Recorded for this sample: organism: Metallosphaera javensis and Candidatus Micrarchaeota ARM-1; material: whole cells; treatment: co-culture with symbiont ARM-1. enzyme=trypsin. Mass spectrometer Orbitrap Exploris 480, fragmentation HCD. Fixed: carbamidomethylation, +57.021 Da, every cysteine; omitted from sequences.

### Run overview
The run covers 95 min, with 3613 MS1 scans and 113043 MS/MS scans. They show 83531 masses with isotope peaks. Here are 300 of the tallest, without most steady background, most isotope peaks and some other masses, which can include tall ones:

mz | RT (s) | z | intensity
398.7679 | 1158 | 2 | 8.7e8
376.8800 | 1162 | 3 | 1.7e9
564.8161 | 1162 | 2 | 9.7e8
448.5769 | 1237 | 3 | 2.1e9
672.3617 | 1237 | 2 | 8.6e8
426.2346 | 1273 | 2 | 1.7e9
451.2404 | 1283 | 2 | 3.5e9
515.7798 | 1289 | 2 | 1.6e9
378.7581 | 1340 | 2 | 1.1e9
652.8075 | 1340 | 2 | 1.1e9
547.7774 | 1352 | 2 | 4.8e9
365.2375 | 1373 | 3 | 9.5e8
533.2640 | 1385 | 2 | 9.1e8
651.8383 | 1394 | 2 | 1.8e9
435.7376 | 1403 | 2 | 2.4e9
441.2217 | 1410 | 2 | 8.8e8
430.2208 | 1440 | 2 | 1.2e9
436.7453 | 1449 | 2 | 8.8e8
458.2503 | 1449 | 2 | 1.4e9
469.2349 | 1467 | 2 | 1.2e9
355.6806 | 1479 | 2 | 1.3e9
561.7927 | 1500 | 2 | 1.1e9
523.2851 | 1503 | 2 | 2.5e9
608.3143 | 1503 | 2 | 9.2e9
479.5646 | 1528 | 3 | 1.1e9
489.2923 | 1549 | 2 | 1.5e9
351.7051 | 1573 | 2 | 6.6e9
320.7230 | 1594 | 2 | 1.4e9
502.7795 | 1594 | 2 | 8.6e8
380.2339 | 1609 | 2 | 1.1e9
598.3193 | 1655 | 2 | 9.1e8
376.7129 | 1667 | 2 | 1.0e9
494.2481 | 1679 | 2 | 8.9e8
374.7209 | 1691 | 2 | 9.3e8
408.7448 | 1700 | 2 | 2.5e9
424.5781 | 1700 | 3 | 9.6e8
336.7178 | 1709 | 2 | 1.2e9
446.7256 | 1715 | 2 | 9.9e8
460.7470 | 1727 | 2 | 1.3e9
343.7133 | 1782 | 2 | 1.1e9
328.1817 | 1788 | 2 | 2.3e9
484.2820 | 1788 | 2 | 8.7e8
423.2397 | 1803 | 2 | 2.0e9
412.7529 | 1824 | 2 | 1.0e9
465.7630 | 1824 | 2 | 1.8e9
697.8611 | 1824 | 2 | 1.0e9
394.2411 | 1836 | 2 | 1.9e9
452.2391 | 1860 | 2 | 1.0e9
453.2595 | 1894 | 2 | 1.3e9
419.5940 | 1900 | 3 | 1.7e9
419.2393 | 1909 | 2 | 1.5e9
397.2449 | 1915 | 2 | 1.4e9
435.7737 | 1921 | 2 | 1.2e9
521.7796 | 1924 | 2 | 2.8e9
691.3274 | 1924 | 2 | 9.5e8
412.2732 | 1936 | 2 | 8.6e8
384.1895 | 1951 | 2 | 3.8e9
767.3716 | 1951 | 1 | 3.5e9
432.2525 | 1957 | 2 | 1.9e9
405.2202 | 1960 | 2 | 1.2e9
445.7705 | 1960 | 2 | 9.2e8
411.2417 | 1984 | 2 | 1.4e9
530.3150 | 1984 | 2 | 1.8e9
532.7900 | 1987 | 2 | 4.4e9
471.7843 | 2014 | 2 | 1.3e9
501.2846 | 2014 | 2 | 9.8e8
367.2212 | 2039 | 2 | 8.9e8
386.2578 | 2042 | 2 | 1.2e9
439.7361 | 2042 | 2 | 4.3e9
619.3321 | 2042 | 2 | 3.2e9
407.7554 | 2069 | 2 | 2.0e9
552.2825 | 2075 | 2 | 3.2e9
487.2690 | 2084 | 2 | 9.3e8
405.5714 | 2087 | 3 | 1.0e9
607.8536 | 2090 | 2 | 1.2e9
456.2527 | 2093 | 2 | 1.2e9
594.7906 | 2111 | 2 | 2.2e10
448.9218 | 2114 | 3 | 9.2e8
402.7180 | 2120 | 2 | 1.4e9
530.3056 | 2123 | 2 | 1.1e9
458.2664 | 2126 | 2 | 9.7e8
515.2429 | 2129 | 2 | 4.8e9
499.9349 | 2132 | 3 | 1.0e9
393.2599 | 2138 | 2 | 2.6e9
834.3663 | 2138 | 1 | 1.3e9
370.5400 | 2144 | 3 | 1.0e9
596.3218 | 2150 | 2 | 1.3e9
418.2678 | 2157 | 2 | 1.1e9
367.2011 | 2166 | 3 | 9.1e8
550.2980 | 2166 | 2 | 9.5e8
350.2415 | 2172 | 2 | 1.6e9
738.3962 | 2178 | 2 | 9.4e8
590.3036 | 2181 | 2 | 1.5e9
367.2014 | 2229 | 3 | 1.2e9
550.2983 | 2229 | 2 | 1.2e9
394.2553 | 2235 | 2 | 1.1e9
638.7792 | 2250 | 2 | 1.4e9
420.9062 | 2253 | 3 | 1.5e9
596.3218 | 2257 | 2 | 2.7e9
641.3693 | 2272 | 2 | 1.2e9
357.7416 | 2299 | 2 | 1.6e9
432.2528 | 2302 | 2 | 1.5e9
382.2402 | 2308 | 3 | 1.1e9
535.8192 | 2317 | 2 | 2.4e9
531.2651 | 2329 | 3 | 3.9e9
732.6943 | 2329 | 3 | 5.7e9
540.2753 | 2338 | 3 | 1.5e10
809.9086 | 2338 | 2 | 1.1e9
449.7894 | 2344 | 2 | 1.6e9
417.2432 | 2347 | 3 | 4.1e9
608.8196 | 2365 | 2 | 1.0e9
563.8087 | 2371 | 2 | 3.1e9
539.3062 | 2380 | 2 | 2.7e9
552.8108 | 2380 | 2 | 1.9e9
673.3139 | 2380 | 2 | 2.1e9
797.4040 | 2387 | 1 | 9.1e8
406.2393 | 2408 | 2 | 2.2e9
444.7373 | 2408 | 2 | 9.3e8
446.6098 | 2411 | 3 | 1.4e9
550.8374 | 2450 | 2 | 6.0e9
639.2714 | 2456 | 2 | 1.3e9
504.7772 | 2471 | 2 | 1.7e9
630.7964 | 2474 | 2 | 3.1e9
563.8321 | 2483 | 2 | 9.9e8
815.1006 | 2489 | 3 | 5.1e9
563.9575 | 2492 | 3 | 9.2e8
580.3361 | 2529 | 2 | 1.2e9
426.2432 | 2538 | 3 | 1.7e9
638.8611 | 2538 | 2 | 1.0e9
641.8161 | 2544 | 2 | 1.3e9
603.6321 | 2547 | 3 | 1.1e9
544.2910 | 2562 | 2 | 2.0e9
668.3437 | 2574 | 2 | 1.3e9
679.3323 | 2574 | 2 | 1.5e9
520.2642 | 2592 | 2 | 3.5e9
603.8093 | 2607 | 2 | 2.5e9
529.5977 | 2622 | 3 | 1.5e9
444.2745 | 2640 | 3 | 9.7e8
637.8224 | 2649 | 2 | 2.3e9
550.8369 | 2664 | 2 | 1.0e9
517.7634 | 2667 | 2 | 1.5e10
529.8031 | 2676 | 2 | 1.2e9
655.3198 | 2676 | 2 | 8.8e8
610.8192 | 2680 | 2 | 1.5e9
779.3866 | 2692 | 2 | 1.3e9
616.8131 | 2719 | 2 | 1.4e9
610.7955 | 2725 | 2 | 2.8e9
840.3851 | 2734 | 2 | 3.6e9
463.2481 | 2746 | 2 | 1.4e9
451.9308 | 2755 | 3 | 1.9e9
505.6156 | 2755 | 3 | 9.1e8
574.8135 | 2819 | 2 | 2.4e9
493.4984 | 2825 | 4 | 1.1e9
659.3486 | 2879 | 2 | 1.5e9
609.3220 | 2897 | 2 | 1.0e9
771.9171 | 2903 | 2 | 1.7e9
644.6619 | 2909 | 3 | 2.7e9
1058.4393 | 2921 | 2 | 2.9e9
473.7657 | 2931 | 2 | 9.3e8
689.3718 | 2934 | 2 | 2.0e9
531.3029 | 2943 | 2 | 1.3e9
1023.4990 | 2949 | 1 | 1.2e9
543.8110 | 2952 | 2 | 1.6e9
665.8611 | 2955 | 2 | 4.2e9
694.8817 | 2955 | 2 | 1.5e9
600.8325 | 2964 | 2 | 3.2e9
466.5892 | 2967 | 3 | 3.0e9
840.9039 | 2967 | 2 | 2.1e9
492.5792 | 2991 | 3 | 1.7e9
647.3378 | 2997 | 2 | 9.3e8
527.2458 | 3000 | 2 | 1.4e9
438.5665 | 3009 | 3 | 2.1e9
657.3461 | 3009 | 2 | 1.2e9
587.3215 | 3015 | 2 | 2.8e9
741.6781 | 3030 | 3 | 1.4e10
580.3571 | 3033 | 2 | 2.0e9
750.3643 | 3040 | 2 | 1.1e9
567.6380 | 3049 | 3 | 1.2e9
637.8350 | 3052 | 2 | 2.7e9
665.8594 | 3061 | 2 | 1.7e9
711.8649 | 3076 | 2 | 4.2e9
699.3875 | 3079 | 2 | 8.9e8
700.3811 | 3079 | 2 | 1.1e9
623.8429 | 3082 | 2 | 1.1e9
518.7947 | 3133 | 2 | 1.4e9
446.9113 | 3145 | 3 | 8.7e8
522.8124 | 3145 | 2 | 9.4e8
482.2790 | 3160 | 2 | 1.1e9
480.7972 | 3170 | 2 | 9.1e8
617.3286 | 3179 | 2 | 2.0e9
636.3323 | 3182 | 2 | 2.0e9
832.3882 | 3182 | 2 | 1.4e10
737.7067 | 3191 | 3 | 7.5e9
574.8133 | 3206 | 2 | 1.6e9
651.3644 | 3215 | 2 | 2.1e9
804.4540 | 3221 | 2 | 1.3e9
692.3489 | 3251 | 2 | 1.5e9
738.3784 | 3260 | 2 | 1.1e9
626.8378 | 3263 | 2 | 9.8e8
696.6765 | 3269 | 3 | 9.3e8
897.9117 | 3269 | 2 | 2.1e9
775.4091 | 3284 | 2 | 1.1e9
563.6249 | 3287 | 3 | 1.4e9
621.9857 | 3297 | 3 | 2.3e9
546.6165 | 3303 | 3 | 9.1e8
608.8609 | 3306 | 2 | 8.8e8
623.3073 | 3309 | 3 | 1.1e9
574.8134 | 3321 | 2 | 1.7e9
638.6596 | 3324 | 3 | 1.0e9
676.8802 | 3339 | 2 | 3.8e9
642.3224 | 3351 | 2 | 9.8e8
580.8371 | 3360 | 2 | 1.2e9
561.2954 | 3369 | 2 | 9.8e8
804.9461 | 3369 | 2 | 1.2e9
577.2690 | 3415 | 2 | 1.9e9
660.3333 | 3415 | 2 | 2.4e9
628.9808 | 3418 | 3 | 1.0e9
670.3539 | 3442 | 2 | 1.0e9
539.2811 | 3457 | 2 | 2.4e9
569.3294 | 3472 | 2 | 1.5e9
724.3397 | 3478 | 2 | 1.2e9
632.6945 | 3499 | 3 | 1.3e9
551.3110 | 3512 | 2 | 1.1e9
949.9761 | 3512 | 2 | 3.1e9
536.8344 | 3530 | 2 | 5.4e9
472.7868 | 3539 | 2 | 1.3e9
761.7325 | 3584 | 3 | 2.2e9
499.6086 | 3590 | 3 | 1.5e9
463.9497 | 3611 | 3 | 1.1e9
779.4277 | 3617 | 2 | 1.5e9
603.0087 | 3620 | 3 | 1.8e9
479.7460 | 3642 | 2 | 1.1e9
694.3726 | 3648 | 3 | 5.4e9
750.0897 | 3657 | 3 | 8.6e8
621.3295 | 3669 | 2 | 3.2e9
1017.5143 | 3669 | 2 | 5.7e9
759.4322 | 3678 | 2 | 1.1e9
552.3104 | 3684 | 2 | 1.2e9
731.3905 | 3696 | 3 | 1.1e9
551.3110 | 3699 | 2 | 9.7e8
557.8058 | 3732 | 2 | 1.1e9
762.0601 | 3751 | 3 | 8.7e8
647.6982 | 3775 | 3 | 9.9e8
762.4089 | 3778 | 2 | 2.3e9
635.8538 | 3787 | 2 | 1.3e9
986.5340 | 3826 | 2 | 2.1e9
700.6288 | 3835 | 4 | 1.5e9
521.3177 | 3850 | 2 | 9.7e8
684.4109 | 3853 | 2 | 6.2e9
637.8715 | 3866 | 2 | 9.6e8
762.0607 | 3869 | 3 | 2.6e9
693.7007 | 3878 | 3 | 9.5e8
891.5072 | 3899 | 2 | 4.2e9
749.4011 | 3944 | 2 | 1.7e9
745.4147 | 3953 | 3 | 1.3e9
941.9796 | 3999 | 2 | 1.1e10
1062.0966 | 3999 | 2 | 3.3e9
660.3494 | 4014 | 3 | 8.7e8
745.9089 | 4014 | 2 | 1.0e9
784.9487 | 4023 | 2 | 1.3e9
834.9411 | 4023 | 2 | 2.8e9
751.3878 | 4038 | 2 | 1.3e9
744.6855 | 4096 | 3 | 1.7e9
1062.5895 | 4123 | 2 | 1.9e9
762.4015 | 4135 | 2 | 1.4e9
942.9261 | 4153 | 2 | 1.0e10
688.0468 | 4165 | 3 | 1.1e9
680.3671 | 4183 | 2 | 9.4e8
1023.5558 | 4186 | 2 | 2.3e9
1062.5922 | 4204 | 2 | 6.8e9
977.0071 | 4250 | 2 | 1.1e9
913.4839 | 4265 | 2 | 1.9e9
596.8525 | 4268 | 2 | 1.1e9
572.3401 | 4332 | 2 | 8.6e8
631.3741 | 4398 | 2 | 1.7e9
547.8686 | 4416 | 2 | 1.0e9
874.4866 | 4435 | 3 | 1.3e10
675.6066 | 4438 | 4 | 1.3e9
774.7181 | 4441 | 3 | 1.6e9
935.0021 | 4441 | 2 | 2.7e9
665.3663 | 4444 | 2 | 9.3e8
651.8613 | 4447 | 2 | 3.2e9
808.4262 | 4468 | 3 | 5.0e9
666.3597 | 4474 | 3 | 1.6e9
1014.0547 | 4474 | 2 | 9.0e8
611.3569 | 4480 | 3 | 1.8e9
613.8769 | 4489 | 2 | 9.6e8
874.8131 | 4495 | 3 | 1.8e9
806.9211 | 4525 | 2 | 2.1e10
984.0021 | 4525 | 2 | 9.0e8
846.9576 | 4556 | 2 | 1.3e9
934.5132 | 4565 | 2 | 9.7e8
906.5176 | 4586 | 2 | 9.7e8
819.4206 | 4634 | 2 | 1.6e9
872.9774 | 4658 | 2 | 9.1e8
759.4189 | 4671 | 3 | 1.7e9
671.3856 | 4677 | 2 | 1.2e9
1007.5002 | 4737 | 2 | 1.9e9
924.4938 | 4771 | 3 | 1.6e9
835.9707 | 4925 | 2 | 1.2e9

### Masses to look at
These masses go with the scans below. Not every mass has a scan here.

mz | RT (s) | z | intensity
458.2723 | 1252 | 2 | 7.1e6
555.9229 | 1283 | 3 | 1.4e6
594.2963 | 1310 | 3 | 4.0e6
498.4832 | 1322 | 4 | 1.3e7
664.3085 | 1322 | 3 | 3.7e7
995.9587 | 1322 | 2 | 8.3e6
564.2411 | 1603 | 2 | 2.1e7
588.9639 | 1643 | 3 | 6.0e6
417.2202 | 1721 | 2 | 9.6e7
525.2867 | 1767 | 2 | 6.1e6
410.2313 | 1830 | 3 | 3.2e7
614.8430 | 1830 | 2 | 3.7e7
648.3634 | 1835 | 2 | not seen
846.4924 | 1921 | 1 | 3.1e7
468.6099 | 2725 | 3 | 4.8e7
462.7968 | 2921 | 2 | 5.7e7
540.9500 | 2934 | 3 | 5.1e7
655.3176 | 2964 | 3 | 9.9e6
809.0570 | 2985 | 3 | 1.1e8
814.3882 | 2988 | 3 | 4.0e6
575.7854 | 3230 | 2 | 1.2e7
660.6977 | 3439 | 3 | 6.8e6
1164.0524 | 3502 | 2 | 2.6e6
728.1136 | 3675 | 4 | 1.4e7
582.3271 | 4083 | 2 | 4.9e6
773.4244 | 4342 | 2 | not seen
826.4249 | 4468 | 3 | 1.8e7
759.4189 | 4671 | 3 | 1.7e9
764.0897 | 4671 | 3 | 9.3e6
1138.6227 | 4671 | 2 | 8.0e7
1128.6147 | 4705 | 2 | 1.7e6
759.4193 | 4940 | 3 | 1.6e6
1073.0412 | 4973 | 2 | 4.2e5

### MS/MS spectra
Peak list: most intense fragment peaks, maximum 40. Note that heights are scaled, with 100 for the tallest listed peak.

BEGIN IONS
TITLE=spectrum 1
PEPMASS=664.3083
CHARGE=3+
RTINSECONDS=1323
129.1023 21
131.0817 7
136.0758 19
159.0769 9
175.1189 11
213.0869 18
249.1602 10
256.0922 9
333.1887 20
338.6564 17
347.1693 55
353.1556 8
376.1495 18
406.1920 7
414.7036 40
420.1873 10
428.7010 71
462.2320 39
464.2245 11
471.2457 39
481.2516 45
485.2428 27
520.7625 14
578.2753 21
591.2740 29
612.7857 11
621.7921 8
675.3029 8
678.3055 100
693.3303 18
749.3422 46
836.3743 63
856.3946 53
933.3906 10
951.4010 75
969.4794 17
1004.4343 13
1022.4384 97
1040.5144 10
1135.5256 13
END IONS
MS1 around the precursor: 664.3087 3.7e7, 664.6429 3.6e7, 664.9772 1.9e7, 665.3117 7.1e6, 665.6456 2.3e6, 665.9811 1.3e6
Matched peaks:
  131.0817 int GT-28
  136.0758 immonium Y
  159.0769 int GT
  175.1189 y1
  213.0869 int PD
  333.1887 y3
  338.6564 b7-17^2+
  347.1693 b7^2+
  353.1556 int GTGH
  376.1495 int PDY
  420.1873 b8-17^2+
  428.7010 b8^2+
  462.2320 y4
  464.2245 b5-17
  481.2516 b5
  485.2428 b9^2+
  520.7625 b10^2+
  578.2753 b11^2+
  591.2740 y5
  612.7857 b12-18^2+
  621.7921 b12^2+
  675.3029 int PDYIAD
  678.3055 y6
  693.3303 b7
  749.3422 y7
  836.3743 y8
  856.3946 b8
  933.3906 y9-18
  951.4010 y9
  969.4794 b9
  1004.4343 y10-18
  1022.4384 y10
  1040.5144 b10
  1135.5256 y11
Top candidate: KGTGHPDYIADSASEEASR
How sure: 99%

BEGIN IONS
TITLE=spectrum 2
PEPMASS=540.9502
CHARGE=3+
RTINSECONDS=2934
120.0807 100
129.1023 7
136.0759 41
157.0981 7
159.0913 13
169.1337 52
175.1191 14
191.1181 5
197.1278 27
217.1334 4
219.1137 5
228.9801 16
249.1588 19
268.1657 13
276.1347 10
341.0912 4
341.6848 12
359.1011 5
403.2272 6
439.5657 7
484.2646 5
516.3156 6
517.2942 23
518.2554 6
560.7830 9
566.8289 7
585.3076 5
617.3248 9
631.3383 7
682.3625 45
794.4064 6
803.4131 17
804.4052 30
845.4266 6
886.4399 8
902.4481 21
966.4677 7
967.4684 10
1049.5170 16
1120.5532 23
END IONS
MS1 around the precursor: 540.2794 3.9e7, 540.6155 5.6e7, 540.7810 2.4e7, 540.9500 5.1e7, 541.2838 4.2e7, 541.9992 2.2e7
Matched peaks:
  120.0807 immonium F
  129.1023 a2
  136.0759 immonium Y
  157.0981 b2
  169.1337 int PV-28
  175.1191 y1
  191.1181 int AF-28
  197.1278 int PV
  219.1137 int AF
  268.1657 int PVA
  276.1347 int AFG
  341.6848 y6^2+
  439.5657 y12^3+
  484.2646 y4
  560.7830 y10^2+
  585.3076 y5
  682.3625 y6
  845.4266 y7
  902.4481 y8
  1049.5170 y9
  1120.5532 y10
Top candidate: VGFPVAFGYPTHTAR picked at isotope +1
How sure: 99%

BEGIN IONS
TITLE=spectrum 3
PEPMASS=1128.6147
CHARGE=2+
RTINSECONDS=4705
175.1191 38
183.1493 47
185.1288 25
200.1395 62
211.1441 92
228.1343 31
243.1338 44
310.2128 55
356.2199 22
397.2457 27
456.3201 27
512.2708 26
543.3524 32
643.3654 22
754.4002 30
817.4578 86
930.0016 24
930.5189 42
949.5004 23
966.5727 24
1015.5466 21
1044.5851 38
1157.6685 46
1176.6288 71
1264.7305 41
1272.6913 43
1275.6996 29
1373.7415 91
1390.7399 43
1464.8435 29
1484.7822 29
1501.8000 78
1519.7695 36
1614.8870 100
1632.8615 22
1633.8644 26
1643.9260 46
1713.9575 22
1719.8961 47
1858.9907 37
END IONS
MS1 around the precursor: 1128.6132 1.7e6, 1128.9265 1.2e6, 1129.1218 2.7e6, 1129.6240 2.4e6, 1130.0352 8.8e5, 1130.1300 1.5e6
Matched peaks: none
Top candidate: unassigned

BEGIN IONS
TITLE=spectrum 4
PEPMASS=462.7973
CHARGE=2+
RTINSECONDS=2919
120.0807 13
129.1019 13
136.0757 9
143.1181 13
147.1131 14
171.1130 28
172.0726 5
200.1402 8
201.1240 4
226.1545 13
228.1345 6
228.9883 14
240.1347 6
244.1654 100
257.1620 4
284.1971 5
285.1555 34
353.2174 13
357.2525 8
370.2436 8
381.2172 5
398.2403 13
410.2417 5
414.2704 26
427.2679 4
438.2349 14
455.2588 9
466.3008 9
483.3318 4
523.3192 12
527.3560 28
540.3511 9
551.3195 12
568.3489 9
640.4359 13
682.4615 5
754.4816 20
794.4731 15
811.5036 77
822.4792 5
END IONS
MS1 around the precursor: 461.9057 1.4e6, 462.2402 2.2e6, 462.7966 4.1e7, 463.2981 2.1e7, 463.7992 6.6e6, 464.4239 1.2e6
Matched peaks:
  129.1019 y1-18
  143.1181 a2
  147.1131 y1
  171.1130 b2
  172.0726 int GN
  200.1402 int NL-28
  226.1545 y2-18
  228.1345 int NL
  244.1654 y2
  257.1620 a3
  284.1971 int LLG
  285.1555 b3
  357.2525 y3
  370.2436 a4
  381.2172 b4-17
  398.2403 b4
  414.2704 y4
  527.3560 y5
  540.3511 a6
  551.3195 b6-17
  568.3489 b6
  640.4359 y6
  754.4816 y7
  794.4731 y8-17
  811.5036 y8
Top candidate: IGNLLGLPK
How sure: 99%

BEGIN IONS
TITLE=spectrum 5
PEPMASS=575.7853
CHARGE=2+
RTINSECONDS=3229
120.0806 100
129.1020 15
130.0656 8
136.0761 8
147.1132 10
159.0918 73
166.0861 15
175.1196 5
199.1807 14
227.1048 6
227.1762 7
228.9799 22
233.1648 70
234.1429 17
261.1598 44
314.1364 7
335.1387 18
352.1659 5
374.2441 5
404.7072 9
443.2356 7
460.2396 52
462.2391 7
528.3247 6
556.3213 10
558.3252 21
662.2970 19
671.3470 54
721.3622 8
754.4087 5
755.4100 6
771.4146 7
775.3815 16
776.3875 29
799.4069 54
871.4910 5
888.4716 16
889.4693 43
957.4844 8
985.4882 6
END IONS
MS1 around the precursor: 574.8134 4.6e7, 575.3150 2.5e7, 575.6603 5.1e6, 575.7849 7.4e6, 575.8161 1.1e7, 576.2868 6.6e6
Matched peaks:
  120.0806 immonium F
  159.0918 immonium W
  166.0861 y1
  352.1659 y2
  443.2356 b4
  528.3247 a5
  556.3213 b5
  671.3470 b6
  771.4146 a7
  799.4069 b7
  957.4844 a8
  985.4882 b8
Top candidate: RQTGLDQWF
How sure: 98%

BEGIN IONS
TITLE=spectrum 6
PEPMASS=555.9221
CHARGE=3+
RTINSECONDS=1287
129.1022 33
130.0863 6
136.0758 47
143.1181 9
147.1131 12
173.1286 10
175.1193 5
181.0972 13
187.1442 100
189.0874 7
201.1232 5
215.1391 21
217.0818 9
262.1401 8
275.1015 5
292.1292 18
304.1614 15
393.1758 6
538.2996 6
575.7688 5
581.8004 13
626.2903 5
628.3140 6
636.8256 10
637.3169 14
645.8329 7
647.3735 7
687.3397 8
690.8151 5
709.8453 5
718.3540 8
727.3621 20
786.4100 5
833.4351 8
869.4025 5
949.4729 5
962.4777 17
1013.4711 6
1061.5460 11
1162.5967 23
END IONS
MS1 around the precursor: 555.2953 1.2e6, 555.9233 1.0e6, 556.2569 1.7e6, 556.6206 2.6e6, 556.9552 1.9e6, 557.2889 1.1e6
Matched peaks:
  136.0758 immonium Y
  175.1193 y1
  304.1614 y2
  575.7688 y9^2+
  626.2903 y10^2+
  687.3397 y6-64
  690.8151 y11^2+
  786.4100 y7-64
  949.4729 y8-64
  1013.4711 y8
Top candidate: DGIETHYVGM[Oxidation]KDER
How sure: 90%

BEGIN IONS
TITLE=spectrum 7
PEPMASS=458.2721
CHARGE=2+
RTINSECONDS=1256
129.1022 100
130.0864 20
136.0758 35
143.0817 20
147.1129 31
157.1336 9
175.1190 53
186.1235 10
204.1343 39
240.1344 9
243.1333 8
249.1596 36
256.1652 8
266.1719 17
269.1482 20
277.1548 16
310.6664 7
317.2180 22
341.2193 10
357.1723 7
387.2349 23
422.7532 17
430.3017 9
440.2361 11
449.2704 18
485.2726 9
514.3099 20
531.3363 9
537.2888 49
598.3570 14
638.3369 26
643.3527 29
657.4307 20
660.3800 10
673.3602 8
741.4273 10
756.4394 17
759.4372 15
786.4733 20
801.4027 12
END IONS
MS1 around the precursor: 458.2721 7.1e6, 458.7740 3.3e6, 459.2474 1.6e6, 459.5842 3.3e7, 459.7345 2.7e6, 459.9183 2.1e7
Matched peaks: none
Top candidate: no reliable match
Several fragments fit a peptide of similar m/z: KEGAVIIGK/2 at m/z 457.79, with y1 147.1129, y2 204.1343, y3 317.2180, y4 430.3017, b5 485.2726, b6 598.3570, y7 657.4307, y8 786.4733

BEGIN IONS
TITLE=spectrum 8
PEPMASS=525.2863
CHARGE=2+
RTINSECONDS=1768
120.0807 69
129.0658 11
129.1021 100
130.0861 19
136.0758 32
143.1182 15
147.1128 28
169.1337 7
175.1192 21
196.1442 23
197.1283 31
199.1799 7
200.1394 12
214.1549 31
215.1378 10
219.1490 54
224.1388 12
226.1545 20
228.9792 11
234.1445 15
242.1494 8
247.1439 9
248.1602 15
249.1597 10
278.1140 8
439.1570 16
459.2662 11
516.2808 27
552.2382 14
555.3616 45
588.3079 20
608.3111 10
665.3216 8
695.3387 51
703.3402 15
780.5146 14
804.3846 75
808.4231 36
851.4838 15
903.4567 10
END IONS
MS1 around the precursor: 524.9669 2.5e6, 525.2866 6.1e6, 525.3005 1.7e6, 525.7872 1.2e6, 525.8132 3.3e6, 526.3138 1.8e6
Matched peaks:
  129.1021 y1-18
  130.0861 y1-17
  147.1128 y1
  214.1549 a2
  224.1388 b2-18
  234.1445 y2
  242.1494 b2
  516.2808 precursor-18^2+
  608.3111 y5
  695.3387 y6
  703.3402 b6
  808.4231 y7
  903.4567 b8
Top candidate: QIISCTLSK
How sure: 99%

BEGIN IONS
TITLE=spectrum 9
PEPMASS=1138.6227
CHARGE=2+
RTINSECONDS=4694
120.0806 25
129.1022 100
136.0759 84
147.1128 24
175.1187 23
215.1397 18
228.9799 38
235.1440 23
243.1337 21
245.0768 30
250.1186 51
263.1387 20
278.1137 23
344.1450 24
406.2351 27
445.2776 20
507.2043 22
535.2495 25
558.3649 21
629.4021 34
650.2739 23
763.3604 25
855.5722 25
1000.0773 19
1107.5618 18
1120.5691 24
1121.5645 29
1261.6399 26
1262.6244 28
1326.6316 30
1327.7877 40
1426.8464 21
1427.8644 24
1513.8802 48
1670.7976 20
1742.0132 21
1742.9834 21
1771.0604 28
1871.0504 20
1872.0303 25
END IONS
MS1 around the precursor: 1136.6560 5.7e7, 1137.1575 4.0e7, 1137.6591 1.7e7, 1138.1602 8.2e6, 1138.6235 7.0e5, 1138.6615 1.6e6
Matched peaks:
  129.1022 y1-18
  136.0759 immonium Y
  147.1128 y1
  215.1397 int TI
  245.0768 int ED
  250.1186 a2
  278.1137 b2
  445.2776 y4
  535.2495 b4
  558.3649 y5
  629.4021 y6
  650.2739 b5
  763.3604 b6
  855.5722 y8
  1000.0773 y18^2+
  1327.7877 y12
  1426.8464 y13
  1513.8802 y14
  1742.0132 y16
  1871.0504 y17
Top candidate: NYKEDLSVEETILLALNALK
How sure: 99%

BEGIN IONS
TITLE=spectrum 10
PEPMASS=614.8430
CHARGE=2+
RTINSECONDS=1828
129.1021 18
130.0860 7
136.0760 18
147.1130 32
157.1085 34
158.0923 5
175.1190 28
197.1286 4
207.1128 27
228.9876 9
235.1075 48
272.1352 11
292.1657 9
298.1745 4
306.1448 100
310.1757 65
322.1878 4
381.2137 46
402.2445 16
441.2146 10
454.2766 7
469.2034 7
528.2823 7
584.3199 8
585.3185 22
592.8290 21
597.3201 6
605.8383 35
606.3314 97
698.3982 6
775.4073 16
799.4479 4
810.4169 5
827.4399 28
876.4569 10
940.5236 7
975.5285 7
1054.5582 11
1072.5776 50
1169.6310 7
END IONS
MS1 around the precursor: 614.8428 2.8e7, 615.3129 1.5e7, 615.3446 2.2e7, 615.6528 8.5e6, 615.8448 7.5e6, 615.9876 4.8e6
Matched peaks:
  157.1085 y1-18
  158.0923 y1-17
  175.1190 y1
  197.1286 int PV
  272.1352 y2-17
  298.1745 int PVT
  402.2445 y3
  454.2766 b4
  528.2823 y9-17^2+
  605.8383 precursor-18^2+
  606.3314 precursor-17^2+
  698.3982 b6
  775.4073 y6
  799.4479 a7
  810.4169 b7-17
  827.4399 b7
  876.4569 y7
  940.5236 b8
  975.5285 y8
  1054.5582 b9
  1072.5776 y9
Top candidate: RPVTPFEINR
How sure: 99%

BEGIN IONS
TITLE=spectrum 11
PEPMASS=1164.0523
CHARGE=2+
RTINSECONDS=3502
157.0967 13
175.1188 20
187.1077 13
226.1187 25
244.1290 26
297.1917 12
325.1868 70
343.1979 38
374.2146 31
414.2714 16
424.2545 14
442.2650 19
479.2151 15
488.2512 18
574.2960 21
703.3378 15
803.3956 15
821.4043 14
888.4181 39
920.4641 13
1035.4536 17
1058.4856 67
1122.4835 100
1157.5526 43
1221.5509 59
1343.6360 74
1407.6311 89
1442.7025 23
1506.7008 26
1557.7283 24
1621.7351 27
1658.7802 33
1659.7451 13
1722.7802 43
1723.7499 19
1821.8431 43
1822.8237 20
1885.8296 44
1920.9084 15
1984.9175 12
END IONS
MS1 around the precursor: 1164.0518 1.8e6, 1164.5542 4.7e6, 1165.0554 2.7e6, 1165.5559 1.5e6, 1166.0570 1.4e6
Matched peaks:
  157.0967 b2
  175.1188 y1
  187.1077 int VS
  226.1187 b3-18
  244.1290 b3
  325.1868 b4-18
  343.1979 b4
  374.2146 y3
  414.2714 a5
  424.2545 b5-18
  442.2650 b5
  479.2151 int VYTD
  574.2960 y5
  703.3378 y6
  803.3956 b8-18
  821.4043 b8
  888.4181 y8
  920.4641 b9
  1035.4536 y9
  1058.4856 y10-64
  1122.4835 y10
  1157.5526 y11-64
  1221.5509 y11
  1343.6360 y12-64
  1407.6311 y12
  1442.7025 y13-64
  1506.7008 y13
  1557.7283 y14-64
  1621.7351 y14
  1658.7802 y15-64
  1722.7802 y15
  1821.8431 y16-64
  1885.8296 y16
  1920.9084 y17-64
  1984.9175 y17
Top candidate: GVSVVYTDVWVSM[Oxidation]GQEAEAQR
How sure: 99%

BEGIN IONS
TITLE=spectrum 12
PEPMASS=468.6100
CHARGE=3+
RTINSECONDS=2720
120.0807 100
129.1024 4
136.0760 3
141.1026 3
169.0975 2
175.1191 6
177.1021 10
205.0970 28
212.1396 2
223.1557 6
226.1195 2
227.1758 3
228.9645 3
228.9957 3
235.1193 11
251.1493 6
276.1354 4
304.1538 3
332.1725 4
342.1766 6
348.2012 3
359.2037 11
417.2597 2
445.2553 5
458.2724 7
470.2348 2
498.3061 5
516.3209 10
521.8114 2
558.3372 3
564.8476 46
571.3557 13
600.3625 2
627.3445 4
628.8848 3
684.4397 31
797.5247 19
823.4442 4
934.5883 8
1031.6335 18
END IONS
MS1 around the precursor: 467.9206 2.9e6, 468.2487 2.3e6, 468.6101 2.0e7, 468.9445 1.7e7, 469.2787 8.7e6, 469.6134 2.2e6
Matched peaks:
  120.0807 immonium F
  141.1026 int AP-28
  169.0975 int AP
  175.1191 y1
  177.1021 a2
  205.0970 b2
  223.1557 int HI-28
  226.1195 int GAP
  227.1758 int II
  235.1193 int PH
  251.1493 int HI
  276.1354 b3
  304.1538 b6^2+
  332.1725 int PPH
  342.1766 y3-17
  348.2012 int PHI
  359.2037 y3
  445.2553 int PPHI
  458.2724 y4
  470.2348 b5
  516.3209 y9^2+
  558.3372 int PPHII
  564.8476 y10^2+
  571.3557 y5
  600.3625 y11^2+
  684.4397 y6
  797.5247 y7
  934.5883 y8
  1031.6335 y9
Top candidate: FGAPPHIIIVPSR
How sure: 99%

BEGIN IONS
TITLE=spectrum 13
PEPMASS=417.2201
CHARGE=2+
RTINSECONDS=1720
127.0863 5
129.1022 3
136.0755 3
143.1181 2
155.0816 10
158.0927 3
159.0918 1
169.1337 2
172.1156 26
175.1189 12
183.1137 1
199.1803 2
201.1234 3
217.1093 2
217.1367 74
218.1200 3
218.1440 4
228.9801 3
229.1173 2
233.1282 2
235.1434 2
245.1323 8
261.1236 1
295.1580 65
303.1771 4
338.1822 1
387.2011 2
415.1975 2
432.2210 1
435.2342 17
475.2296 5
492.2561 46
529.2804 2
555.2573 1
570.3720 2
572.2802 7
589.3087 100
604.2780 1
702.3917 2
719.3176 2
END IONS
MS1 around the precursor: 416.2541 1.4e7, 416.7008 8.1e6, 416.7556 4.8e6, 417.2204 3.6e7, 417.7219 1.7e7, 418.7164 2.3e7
Matched peaks:
  127.0863 int PG-28
  136.0755 immonium Y
  155.0816 int PG
  158.0927 y1-17
  175.1189 y1
  217.1367 a2
  233.1282 int PY-28
  245.1323 b2
  261.1236 int PY
  295.1580 y5^2+
  338.1822 y2
  415.1975 int PGPY
  435.2342 y3
  475.2296 y4-17
  492.2561 y4
  572.2802 y5-17
  589.3087 y5
  702.3917 y6
Top candidate: MLPGPYR
How sure: 50%
Alternatives: MIPGPYR (prob. 50%)

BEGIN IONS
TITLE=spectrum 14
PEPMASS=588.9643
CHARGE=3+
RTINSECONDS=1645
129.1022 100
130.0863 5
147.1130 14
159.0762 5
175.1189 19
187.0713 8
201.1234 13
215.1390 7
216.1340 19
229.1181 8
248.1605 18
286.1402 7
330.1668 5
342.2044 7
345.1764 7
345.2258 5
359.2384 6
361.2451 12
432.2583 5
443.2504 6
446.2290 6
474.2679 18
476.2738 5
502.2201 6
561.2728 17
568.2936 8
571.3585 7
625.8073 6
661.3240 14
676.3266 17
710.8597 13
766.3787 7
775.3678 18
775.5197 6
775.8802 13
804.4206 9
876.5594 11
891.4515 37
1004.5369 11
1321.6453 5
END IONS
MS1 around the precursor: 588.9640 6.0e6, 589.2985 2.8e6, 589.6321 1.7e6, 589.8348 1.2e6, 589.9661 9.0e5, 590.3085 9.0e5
Matched peaks:
  175.1189 y1
  216.1340 b2
  286.1402 int VAD
  345.1764 b3
  432.2583 y4
  446.2290 y8^2+
  568.2936 y10^2+
  625.8073 y11^2+
  661.3240 y12^2+
  676.3266 y6
  710.8597 y13^2+
  766.3787 y14-18^2+
  804.4206 y7
  891.4515 y8
  1004.5369 y9
  1321.6453 y12
Top candidate: SKEVADMISKDEGTVR
How sure: 99%

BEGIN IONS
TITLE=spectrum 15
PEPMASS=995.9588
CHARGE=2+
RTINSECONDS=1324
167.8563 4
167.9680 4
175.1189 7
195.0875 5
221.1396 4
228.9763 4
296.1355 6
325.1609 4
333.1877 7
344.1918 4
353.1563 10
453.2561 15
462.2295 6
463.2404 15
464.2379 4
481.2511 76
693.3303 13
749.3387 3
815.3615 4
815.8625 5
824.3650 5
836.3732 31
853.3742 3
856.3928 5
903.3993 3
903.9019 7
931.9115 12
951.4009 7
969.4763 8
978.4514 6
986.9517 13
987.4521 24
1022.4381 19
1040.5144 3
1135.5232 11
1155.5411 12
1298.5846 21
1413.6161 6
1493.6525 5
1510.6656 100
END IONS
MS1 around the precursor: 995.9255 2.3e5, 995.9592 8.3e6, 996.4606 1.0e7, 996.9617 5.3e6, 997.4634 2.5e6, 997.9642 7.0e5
The same neutral mass as scan 1, at another charge and at about the same time. The peaks in common include that scan's y1, y3, y4, y7, y8, y9, y10 and y11.
Matched peaks:
  175.1189 y1
  195.0875 int GH
  296.1355 int TGH
  333.1877 y3
  344.1918 b4
  353.1563 int GTGH
  453.2561 a5
  462.2295 y4
  463.2404 b5-18
  481.2511 b5
  693.3303 b7
  749.3387 y7
  815.3615 y15-18^2+
  815.8625 y15-18^2+ iso1
  824.3650 y15^2+
  836.3732 y8
  856.3928 b8
  903.3993 y17^2+
  903.9019 y17^2+ iso1
  931.9115 y18^2+
  951.4009 y9
  969.4763 b9
  986.9517 precursor-18^2+
  987.4521 precursor-17^2+
  1022.4381 y10
  1040.5144 b10
  1135.5232 y11
  1155.5411 b11
  1298.5846 y12
  1413.6161 y13
  1510.6656 y14
Top candidate: KGTGHPDYIADSASEEASR
How sure: 99%

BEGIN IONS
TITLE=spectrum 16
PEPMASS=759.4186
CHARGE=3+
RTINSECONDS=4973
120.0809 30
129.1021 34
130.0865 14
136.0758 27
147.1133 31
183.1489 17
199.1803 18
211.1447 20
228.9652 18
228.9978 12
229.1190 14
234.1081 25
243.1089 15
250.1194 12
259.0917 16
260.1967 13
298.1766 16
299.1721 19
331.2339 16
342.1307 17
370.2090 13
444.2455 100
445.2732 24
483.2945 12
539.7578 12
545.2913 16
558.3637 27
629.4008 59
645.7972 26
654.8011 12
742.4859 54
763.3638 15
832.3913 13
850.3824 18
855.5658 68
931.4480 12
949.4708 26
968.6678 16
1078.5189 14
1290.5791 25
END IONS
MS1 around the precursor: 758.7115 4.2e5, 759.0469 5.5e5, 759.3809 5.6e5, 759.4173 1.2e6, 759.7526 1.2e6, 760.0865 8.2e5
Same neutral mass as scan 9, at another charge, but 5 min later. The peaks in common include scan 9's b6, y1, y4, y5, y6 and y8.
Matched peaks:
  129.1021 y1-18
  130.0865 y1-17
  136.0758 immonium Y
  147.1133 y1
  229.1190 int DL
  250.1194 a2
  259.0917 int EE
  260.1967 y2
  299.1721 int ALN
  331.2339 y3
  370.2090 int ALNA
  445.2732 y4
  539.7578 b9^2+
  558.3637 y5
  629.4008 y6
  645.7972 b11-18^2+
  654.8011 b11^2+
  742.4859 y7
  763.3638 b6
  832.3913 b7-18
  850.3824 b7
  855.5658 y8
  931.4480 b8-18
  949.4708 b8
  968.6678 y9
  1078.5189 b9
  1290.5791 b11-18
Top candidate: NYKEDLSVEETILLALNALK
How sure: 99%

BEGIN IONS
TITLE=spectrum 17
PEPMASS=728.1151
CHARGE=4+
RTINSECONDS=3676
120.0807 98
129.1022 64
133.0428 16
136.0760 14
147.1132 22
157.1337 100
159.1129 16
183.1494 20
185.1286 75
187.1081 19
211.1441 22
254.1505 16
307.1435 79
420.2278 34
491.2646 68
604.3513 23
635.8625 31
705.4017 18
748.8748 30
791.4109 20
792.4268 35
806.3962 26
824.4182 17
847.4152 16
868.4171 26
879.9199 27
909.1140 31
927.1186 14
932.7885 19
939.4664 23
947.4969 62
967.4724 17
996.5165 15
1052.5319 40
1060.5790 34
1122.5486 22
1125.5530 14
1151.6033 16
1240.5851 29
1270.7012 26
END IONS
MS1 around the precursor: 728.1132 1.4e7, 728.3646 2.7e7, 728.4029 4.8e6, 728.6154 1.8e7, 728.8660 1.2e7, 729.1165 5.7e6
Matched peaks:
  120.0807 immonium F
  129.1022 y1-18
  133.0428 immonium C(cam)
  147.1132 y1
  157.1337 a2
  159.1129 int SV-28
  185.1286 b2
  187.1081 int SV
  254.1505 b3-18
  307.1435 y2
  420.2278 y3
  491.2646 y4
  604.3513 y5
  705.4017 y6
  748.8748 y14^2+
  792.4268 y7
  806.3962 y15^2+
  824.4182 b9
  879.9199 y16^2+
  909.1140 y26^3+
  932.7885 y27^3+
  996.5165 y9
  1052.5319 b11
  1122.5486 y21^2+
  1125.5530 y10
  1151.6033 b12
  1240.5851 y11
Top candidate: IASVASHSALDVFDGAKDEGFSTIALCK
How sure: 99%

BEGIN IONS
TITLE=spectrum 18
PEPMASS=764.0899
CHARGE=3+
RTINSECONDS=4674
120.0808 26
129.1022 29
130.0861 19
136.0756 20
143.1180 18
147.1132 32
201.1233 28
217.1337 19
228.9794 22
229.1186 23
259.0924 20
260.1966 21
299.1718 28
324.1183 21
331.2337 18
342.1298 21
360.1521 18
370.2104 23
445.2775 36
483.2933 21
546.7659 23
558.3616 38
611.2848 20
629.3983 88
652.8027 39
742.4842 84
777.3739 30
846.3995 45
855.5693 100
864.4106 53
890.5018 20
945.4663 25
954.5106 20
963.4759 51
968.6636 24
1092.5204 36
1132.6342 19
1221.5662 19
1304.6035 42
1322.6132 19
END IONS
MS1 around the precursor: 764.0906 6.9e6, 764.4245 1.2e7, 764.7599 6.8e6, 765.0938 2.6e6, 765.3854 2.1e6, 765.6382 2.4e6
Matched peaks:
  129.1022 y1-18
  130.0861 y1-17
  136.0756 immonium Y
  147.1132 y1
  201.1233 int LS
  229.1186 int DL
  259.0924 int EE
  260.1966 y2
  299.1718 int ALN
  331.2337 y3
  370.2104 int ALNA
  445.2775 y4
  546.7659 b9^2+
  558.3616 y5
  611.2848 b10^2+
  629.3983 y6
  652.8027 b11-18^2+
  742.4842 y7
  777.3739 b6
  846.3995 b7-18
  855.5693 y8
  864.4106 b7
  945.4663 b8-18
  963.4759 b8
  1092.5204 b9
  1221.5662 b10
  1304.6035 b11-18
  1322.6132 b11
Top candidate: NYK[Methyl]EDLSVEETILLALNALK
How sure: 45%
Alternatives: NYKED[Methyl]LSVEETILLALNALK (prob. 30%); NYKE[Methyl]DLSVEETILLALNALK (prob. 15%); anything else (prob. 10%)

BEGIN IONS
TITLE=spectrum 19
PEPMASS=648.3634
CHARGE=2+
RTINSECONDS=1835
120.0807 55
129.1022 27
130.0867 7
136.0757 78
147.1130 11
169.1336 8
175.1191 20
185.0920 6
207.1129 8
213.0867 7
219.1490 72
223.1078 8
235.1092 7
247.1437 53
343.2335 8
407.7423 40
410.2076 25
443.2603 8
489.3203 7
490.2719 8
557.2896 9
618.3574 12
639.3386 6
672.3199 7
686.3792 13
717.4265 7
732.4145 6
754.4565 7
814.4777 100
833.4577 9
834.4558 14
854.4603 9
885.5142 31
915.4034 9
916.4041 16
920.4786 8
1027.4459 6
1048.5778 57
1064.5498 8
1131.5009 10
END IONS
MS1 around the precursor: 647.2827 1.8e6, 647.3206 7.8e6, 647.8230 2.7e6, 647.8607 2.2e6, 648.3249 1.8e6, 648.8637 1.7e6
Matched peaks: none
Top candidate: unassigned

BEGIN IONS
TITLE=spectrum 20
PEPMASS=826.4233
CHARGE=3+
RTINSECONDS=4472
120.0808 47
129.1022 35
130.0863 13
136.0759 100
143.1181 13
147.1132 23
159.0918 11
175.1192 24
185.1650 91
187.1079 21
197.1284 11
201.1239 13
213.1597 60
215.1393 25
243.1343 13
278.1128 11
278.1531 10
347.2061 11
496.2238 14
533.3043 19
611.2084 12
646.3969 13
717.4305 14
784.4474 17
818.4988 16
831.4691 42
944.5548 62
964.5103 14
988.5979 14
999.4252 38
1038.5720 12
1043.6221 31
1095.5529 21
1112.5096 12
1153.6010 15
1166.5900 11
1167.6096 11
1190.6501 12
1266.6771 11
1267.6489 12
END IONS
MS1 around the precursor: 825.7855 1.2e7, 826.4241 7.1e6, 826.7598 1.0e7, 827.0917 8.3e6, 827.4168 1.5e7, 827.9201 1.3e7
Matched peaks:
  120.0808 immonium F
  129.1022 y1-18
  130.0863 y1-17
  136.0759 immonium Y
  147.1132 y1
  185.1650 a2
  201.1239 int LS
  213.1597 b2
  278.1128 int NY
  278.1531 y2
  496.2238 y4
  999.4252 y8
  1112.5096 y9
Top candidate: VIVFNLSGHGLLDLPNYESMMK
How sure: 90%

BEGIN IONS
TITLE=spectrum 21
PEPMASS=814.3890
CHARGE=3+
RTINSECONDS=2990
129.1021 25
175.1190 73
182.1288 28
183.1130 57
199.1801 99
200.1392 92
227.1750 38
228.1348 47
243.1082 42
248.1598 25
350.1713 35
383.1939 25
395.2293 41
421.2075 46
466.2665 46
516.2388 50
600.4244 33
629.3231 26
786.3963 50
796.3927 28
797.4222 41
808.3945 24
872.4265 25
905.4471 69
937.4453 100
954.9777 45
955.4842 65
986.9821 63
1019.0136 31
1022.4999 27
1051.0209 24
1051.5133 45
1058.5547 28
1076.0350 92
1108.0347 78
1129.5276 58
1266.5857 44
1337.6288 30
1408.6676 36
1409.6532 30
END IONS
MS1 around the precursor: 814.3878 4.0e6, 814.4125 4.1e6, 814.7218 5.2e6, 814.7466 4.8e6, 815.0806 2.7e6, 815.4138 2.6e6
Matched peaks:
  175.1190 y1
  200.1392 a2
  228.1348 b2
  383.1939 b4-17
  808.3945 y6
  1129.5276 y9
  1266.5857 y10
  1337.6288 y11
  1408.6676 y12
Top candidate: QVATSTAM[Oxidation]GAVAAHSAYNYLNER
How sure: 90%

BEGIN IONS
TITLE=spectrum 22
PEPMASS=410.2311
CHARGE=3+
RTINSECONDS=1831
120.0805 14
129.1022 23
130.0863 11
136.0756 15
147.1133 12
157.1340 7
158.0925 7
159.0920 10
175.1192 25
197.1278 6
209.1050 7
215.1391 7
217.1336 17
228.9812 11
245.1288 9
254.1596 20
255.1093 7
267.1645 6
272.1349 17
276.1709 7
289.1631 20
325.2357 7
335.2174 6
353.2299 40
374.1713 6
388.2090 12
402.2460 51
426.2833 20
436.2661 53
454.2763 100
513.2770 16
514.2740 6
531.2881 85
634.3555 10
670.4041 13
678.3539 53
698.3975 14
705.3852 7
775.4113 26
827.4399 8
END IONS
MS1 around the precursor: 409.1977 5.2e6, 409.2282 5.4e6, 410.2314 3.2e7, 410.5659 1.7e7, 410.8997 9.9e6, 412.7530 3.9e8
Same neutral mass as scan 10, at another charge and at about the same time. The peaks in common include that scan's b4, b6, b7, y1, y3 and y6.
Matched peaks:
  120.0805 immonium F
  158.0925 y1-17
  175.1192 y1
  197.1278 int PV
  217.1336 int PF-28
  245.1288 int PF
  254.1596 b2
  267.1645 b5-18^2+
  272.1349 y2-17
  276.1709 b5^2+
  289.1631 y2
  325.2357 a3
  335.2174 b3-18
  353.2299 b3
  374.1713 int PFE
  388.2090 y6^2+
  402.2460 y3
  426.2833 a4
  436.2661 b4-18
  454.2763 b4
  513.2770 y4-18
  531.2881 y4
  670.4041 a6
  678.3539 y5
  698.3975 b6
  775.4113 y6
  827.4399 b7
Top candidate: RPVTPFEINR
How sure: 99%

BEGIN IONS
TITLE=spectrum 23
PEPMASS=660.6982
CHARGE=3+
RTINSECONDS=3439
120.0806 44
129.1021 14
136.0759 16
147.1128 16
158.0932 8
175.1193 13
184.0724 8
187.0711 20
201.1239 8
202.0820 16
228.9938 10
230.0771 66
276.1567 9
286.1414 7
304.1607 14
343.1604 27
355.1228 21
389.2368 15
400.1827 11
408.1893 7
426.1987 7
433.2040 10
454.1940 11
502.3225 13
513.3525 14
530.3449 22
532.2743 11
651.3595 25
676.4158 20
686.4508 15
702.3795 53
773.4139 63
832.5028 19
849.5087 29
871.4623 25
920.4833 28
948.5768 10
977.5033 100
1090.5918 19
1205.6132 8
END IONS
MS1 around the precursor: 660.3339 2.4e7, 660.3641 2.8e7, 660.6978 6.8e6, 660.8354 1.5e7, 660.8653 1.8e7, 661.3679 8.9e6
Matched peaks:
  120.0806 immonium F
  129.1021 y1-18
  136.0759 immonium Y
  147.1128 y1
  286.1414 int EGV
  513.3525 y4
  530.3449 b4
  676.4158 y5
  832.5028 y7
  871.4623 b7
  1090.5918 y9-18
Top candidate: RLFLPEDFEGVYPLRK picked at isotope +1
How sure: 90%

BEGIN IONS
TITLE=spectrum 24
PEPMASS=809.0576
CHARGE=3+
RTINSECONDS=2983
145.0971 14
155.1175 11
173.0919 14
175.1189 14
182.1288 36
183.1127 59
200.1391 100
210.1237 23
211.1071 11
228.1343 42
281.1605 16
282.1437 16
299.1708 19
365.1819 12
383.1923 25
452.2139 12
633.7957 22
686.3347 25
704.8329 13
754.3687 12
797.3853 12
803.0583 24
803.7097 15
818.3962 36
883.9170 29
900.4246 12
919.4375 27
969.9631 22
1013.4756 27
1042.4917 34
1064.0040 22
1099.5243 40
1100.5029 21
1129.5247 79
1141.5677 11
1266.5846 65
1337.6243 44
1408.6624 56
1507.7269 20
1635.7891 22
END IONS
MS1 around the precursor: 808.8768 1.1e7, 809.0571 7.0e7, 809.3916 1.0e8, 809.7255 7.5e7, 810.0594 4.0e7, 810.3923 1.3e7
Against scan 21, this peptide measures about 15.99 Da lighter. Recurring here: scan 21's b2, y1, y9, y10, y11 and y12.
Matched peaks:
  145.0971 int AT-28
  173.0919 int AT
  175.1189 y1
  200.1391 a2
  210.1237 b2-18
  211.1071 b2-17
  228.1343 b2
  281.1605 b3-18
  282.1437 b3-17
  299.1708 b3
  383.1923 b4-17
  633.7957 y10^2+
  704.8329 y12^2+
  754.3687 y13^2+
  803.0583 precursor-18^3+
  818.3962 y15^2+
  883.9170 y16^2+
  900.4246 b10-18
  919.4375 y17^2+
  969.9631 y18^2+
  1013.4756 y19^2+
  1042.4917 y8
  1064.0040 y20^2+
  1099.5243 y21^2+
  1129.5247 y9
  1141.5677 b13-18
  1266.5846 y10
  1337.6243 y11
  1408.6624 y12
  1507.7269 y13
  1635.7891 y15
Top candidate: QVATSTAMGAVAAHSAYNYLNER
How sure: 99%

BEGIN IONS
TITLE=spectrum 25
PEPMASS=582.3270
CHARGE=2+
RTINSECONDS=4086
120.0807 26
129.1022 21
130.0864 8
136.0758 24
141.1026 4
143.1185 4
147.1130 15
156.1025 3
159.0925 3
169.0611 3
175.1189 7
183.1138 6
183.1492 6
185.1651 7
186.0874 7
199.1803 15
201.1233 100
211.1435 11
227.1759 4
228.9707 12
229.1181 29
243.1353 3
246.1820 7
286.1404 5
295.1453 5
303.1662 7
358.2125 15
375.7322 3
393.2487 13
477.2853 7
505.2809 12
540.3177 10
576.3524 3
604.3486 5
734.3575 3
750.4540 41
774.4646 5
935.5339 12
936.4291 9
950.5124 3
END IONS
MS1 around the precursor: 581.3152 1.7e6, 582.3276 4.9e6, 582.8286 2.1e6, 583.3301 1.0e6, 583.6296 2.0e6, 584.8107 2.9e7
Matched peaks:
  120.0807 immonium F
  129.1022 y1-18
  130.0864 y1-17
  147.1130 y1
  183.1492 int PL-28
  186.0874 int GQ
  201.1233 a2
  211.1435 int PL
  229.1181 b2
  246.1820 y2
  286.1404 b3
  295.1453 int FF
  358.2125 int PLF
  375.7322 y6^2+
  393.2487 y3
  505.2809 int PLFF
  540.3177 y4
  604.3486 int PLFFV
  750.4540 y6
  935.5339 y8
Top candidate: DLGQPLFFVK
How sure: 99%

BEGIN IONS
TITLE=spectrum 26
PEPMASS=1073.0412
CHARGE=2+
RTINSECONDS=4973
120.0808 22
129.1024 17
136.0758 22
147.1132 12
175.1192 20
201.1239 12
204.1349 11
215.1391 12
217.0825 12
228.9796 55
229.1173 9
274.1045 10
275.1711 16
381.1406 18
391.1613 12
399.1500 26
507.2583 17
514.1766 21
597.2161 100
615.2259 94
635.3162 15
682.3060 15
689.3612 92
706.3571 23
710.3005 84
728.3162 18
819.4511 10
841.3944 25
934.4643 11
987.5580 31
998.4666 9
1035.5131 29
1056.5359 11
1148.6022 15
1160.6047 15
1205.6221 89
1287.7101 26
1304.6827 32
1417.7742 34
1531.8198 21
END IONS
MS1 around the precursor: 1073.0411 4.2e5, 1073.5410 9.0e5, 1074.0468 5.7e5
Matched peaks:
  129.1024 y1-18
  147.1132 y1
  201.1239 int DI-28
  204.1349 y2
  215.1391 int TI
  217.0825 int ES
  229.1173 int DI
  274.1045 int SAD
  275.1711 y3
  381.1406 b4-18
  399.1500 b4
  507.2583 y5
  514.1766 b5
  597.2161 b6-18
  615.2259 b6
  635.3162 y6
  706.3571 y7
  710.3005 b7-18
  728.3162 b7
  819.4511 y8
  841.3944 b8
  934.4643 y9
  1035.5131 y10
  1148.6022 y11
  1205.6221 y12
  1304.6827 y13
  1417.7742 y14
Top candidate: [Gln->pyro-Glu]-QESADTILVGITDIAQTMAGK
How sure: 99%

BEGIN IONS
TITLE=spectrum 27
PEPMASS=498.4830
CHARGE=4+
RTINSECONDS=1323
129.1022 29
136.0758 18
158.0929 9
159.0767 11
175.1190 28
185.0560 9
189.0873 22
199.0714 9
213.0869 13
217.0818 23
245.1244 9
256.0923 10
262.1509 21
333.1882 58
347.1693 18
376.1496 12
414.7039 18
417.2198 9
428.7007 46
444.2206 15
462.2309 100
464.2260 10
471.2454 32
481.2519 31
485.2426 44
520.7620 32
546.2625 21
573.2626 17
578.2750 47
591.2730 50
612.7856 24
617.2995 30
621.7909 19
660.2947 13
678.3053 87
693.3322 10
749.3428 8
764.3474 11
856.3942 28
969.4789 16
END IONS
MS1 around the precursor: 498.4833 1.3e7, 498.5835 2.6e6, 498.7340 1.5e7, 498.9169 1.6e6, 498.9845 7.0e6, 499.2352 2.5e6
The same neutral mass as scan 15, in a different charge state and at about the same time. Shared peaks include scan 15's b5, b7, b8, b9, y1, y3, y4 and y7.
Matched peaks:
  136.0758 immonium Y
  158.0929 y1-17
  159.0767 int GT
  175.1190 y1
  189.0873 int SE-28
  199.0714 int SE-18
  213.0869 int PD
  217.0818 int SE
  245.1244 y2-17
  262.1509 y2
  333.1882 y3
  347.1693 b7^2+
  376.1496 int PDY
  428.7007 b8^2+
  444.2206 y4-18
  462.2309 y4
  464.2260 b5-17
  481.2519 b5
  485.2426 b9^2+
  520.7620 b10^2+
  573.2626 y5-18
  578.2750 b11^2+
  591.2730 y5
  612.7856 b12-18^2+
  621.7909 b12^2+
  660.2947 y6-18
  678.3053 y6
  693.3322 b7
  749.3428 y7
  856.3942 b8
  969.4789 b9
Top candidate: KGTGHPDYIADSASEEASR
How sure: 99%

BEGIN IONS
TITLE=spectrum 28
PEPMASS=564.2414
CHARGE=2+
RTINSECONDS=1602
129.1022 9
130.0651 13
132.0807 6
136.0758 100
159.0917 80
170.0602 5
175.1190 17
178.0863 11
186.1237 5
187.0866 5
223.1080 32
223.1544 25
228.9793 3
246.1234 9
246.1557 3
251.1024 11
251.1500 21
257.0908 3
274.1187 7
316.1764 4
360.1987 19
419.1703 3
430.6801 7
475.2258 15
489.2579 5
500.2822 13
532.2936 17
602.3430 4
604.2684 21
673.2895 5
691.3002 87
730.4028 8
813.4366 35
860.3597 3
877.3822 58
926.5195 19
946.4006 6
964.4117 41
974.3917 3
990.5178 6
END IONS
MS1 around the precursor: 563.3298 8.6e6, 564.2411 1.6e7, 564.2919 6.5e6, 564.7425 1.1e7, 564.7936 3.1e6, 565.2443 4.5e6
Matched peaks:
  136.0758 immonium Y
  159.0917 immonium W
  175.1190 y1
  223.1080 a2
  246.1234 int SW-28
  246.1557 y2
  251.1024 b2
  274.1187 int SW
  360.1987 y3
  419.1703 b3-18
  430.6801 y7-17^2+
  475.2258 y4
  604.2684 y5
  673.2895 y6-18
  691.3002 y6
  860.3597 y7-17
  877.3822 y7
  946.4006 y8-18
  964.4117 y8
Top candidate: YSWSEDNAR
How sure: 99%

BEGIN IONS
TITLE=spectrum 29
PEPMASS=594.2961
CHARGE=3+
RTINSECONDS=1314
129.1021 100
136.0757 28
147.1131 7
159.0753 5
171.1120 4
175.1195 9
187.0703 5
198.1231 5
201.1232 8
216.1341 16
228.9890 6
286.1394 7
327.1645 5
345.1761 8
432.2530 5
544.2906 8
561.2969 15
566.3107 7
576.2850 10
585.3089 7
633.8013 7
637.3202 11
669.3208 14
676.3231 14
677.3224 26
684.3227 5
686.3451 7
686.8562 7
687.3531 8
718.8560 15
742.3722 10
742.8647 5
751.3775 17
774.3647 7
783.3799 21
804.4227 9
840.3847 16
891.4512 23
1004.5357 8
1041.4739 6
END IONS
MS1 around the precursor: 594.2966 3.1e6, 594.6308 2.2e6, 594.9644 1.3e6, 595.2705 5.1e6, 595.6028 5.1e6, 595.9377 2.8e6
Relative to scan 14, the neutral mass is about 16.00 Da heavier. Shared peaks include that scan's b2, b3, y1, y4, y6, y7, y8 and y9. Shifted by that mass, divided by the ion's charge: that scan's y10^2+ to 576.2850, y11^2+ to 633.8013, y12^2+ to 669.3208, y13^2+ to 718.8560.
Matched peaks:
  175.1195 y1
  198.1231 b2-18
  216.1341 b2
  286.1394 int VAD
  327.1645 b3-18
  345.1761 b3
  432.2530 y4
  544.2906 y10-64^2+
  561.2969 y5
  576.2850 y10^2+
  633.8013 y11^2+
  637.3202 y12-64^2+
  669.3208 y12^2+
  676.3231 y6
  686.8562 y13-64^2+
  687.3531 y13-64^2+ iso1
  718.8560 y13^2+
  751.3775 y14-64^2+
  774.3647 y14-18^2+
  783.3799 y14^2+
  804.4227 y7
  891.4512 y8
  1004.5357 y9
Top candidate: SKEVADM[Oxidation]ISKDEGTVR
How sure: 99%

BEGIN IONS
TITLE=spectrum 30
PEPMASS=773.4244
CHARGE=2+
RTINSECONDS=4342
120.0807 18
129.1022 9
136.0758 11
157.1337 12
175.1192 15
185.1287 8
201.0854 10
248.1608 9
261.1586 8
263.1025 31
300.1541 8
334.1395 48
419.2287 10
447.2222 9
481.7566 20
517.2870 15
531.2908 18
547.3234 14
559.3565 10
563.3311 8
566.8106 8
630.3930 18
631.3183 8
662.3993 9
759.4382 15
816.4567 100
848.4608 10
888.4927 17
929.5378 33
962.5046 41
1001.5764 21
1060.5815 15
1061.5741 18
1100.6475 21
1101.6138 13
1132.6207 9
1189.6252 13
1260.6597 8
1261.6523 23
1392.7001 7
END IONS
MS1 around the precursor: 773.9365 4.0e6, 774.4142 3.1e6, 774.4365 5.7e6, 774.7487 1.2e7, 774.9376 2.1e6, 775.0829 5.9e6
Matched peaks: none
Top candidate: unidentified

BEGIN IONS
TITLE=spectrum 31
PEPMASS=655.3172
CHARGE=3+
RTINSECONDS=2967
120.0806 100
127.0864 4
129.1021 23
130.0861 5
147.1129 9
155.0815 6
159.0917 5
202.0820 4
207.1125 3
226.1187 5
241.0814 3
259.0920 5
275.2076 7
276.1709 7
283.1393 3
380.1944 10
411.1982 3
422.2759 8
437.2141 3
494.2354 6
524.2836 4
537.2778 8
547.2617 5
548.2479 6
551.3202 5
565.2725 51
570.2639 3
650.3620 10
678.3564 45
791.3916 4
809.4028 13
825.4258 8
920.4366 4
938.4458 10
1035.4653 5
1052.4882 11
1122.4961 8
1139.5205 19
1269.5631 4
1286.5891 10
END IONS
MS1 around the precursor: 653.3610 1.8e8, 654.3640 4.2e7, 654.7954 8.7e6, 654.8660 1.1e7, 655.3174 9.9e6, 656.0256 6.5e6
Matched peaks:
  120.0806 immonium F
  127.0864 a2
  129.1021 y1-18
  130.0861 y1-17
  147.1129 y1
  155.0815 b2
  202.0820 int SN
  226.1187 int PQ
  241.0814 int EE-18
  259.0920 int EE
  275.2076 y2
  276.1709 int FK
  283.1393 int GPQ
  380.1944 b4
  411.1982 int PQGGA
  422.2759 y3
  437.2141 b5
  494.2354 b6
  524.2836 int PQGGAI
  537.2778 a7
  547.2617 b7-18
  548.2479 b7-17
  551.3202 y4
  565.2725 b7
  570.2639 y9^2+
  650.3620 a8
  678.3564 b8
  791.3916 y6-18
  809.4028 y6
  825.4258 b9
  920.4366 y7-18
  938.4458 y7
  1035.4653 y8-17
  1052.4882 y8
  1122.4961 y9-17
  1139.5205 y9
  1269.5631 y10-17
  1286.5891 y10
Top candidate: PGPQGGAIFSNEEEEFKK
How sure: 99%

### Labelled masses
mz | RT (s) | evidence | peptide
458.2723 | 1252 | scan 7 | unknown
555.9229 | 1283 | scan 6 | DGIETHYVGM[Oxidation]KDER
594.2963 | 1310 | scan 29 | SKEVADM[Oxidation]ISKDEGTVR
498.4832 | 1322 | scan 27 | KGTGHPDYIADSASEEASR
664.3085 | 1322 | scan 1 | KGTGHPDYIADSASEEASR
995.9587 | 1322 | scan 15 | KGTGHPDYIADSASEEASR
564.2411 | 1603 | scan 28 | YSWSEDNAR
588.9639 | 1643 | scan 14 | SKEVADMISKDEGTVR
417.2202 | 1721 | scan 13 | MLPGPYR (I or L uncertain)
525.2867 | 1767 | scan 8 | QIISCTLSK
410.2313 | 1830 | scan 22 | RPVTPFEINR
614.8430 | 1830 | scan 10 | RPVTPFEINR
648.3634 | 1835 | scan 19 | unknown
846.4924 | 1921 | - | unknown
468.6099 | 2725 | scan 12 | FGAPPHIIIVPSR
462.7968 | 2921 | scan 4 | IGNLLGLPK
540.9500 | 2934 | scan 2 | VGFPVAFGYPTHTAR picked at isotope +1
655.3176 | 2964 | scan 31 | PGPQGGAIFSNEEEEFKK
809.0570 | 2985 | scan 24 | QVATSTAMGAVAAHSAYNYLNER
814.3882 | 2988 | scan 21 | QVATSTAM[Oxidation]GAVAAHSAYNYLNER
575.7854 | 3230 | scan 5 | RQTGLDQWF
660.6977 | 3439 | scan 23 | RLFLPEDFEGVYPLRK picked at isotope +1
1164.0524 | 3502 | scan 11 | GVSVVYTDVWVSM[Oxidation]GQEAEAQR
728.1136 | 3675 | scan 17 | IASVASHSALDVFDGAKDEGFSTIALCK
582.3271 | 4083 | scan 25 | DLGQPLFFVK
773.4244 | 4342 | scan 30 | unknown
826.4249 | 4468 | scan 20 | VIVFNLSGHGLLDLPNYESMMK
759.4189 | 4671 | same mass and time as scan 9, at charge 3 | NYKEDLSVEETILLALNALK
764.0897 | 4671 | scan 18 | NYK[Methyl]EDLSVEETILLALNALK (site uncertain)
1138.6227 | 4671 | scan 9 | NYKEDLSVEETILLALNALK
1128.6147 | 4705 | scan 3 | unknown
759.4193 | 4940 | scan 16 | NYKEDLSVEETILLALNALK
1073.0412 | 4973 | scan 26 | [Gln->pyro-Glu]-QESADTILVGITDIAQTMAGK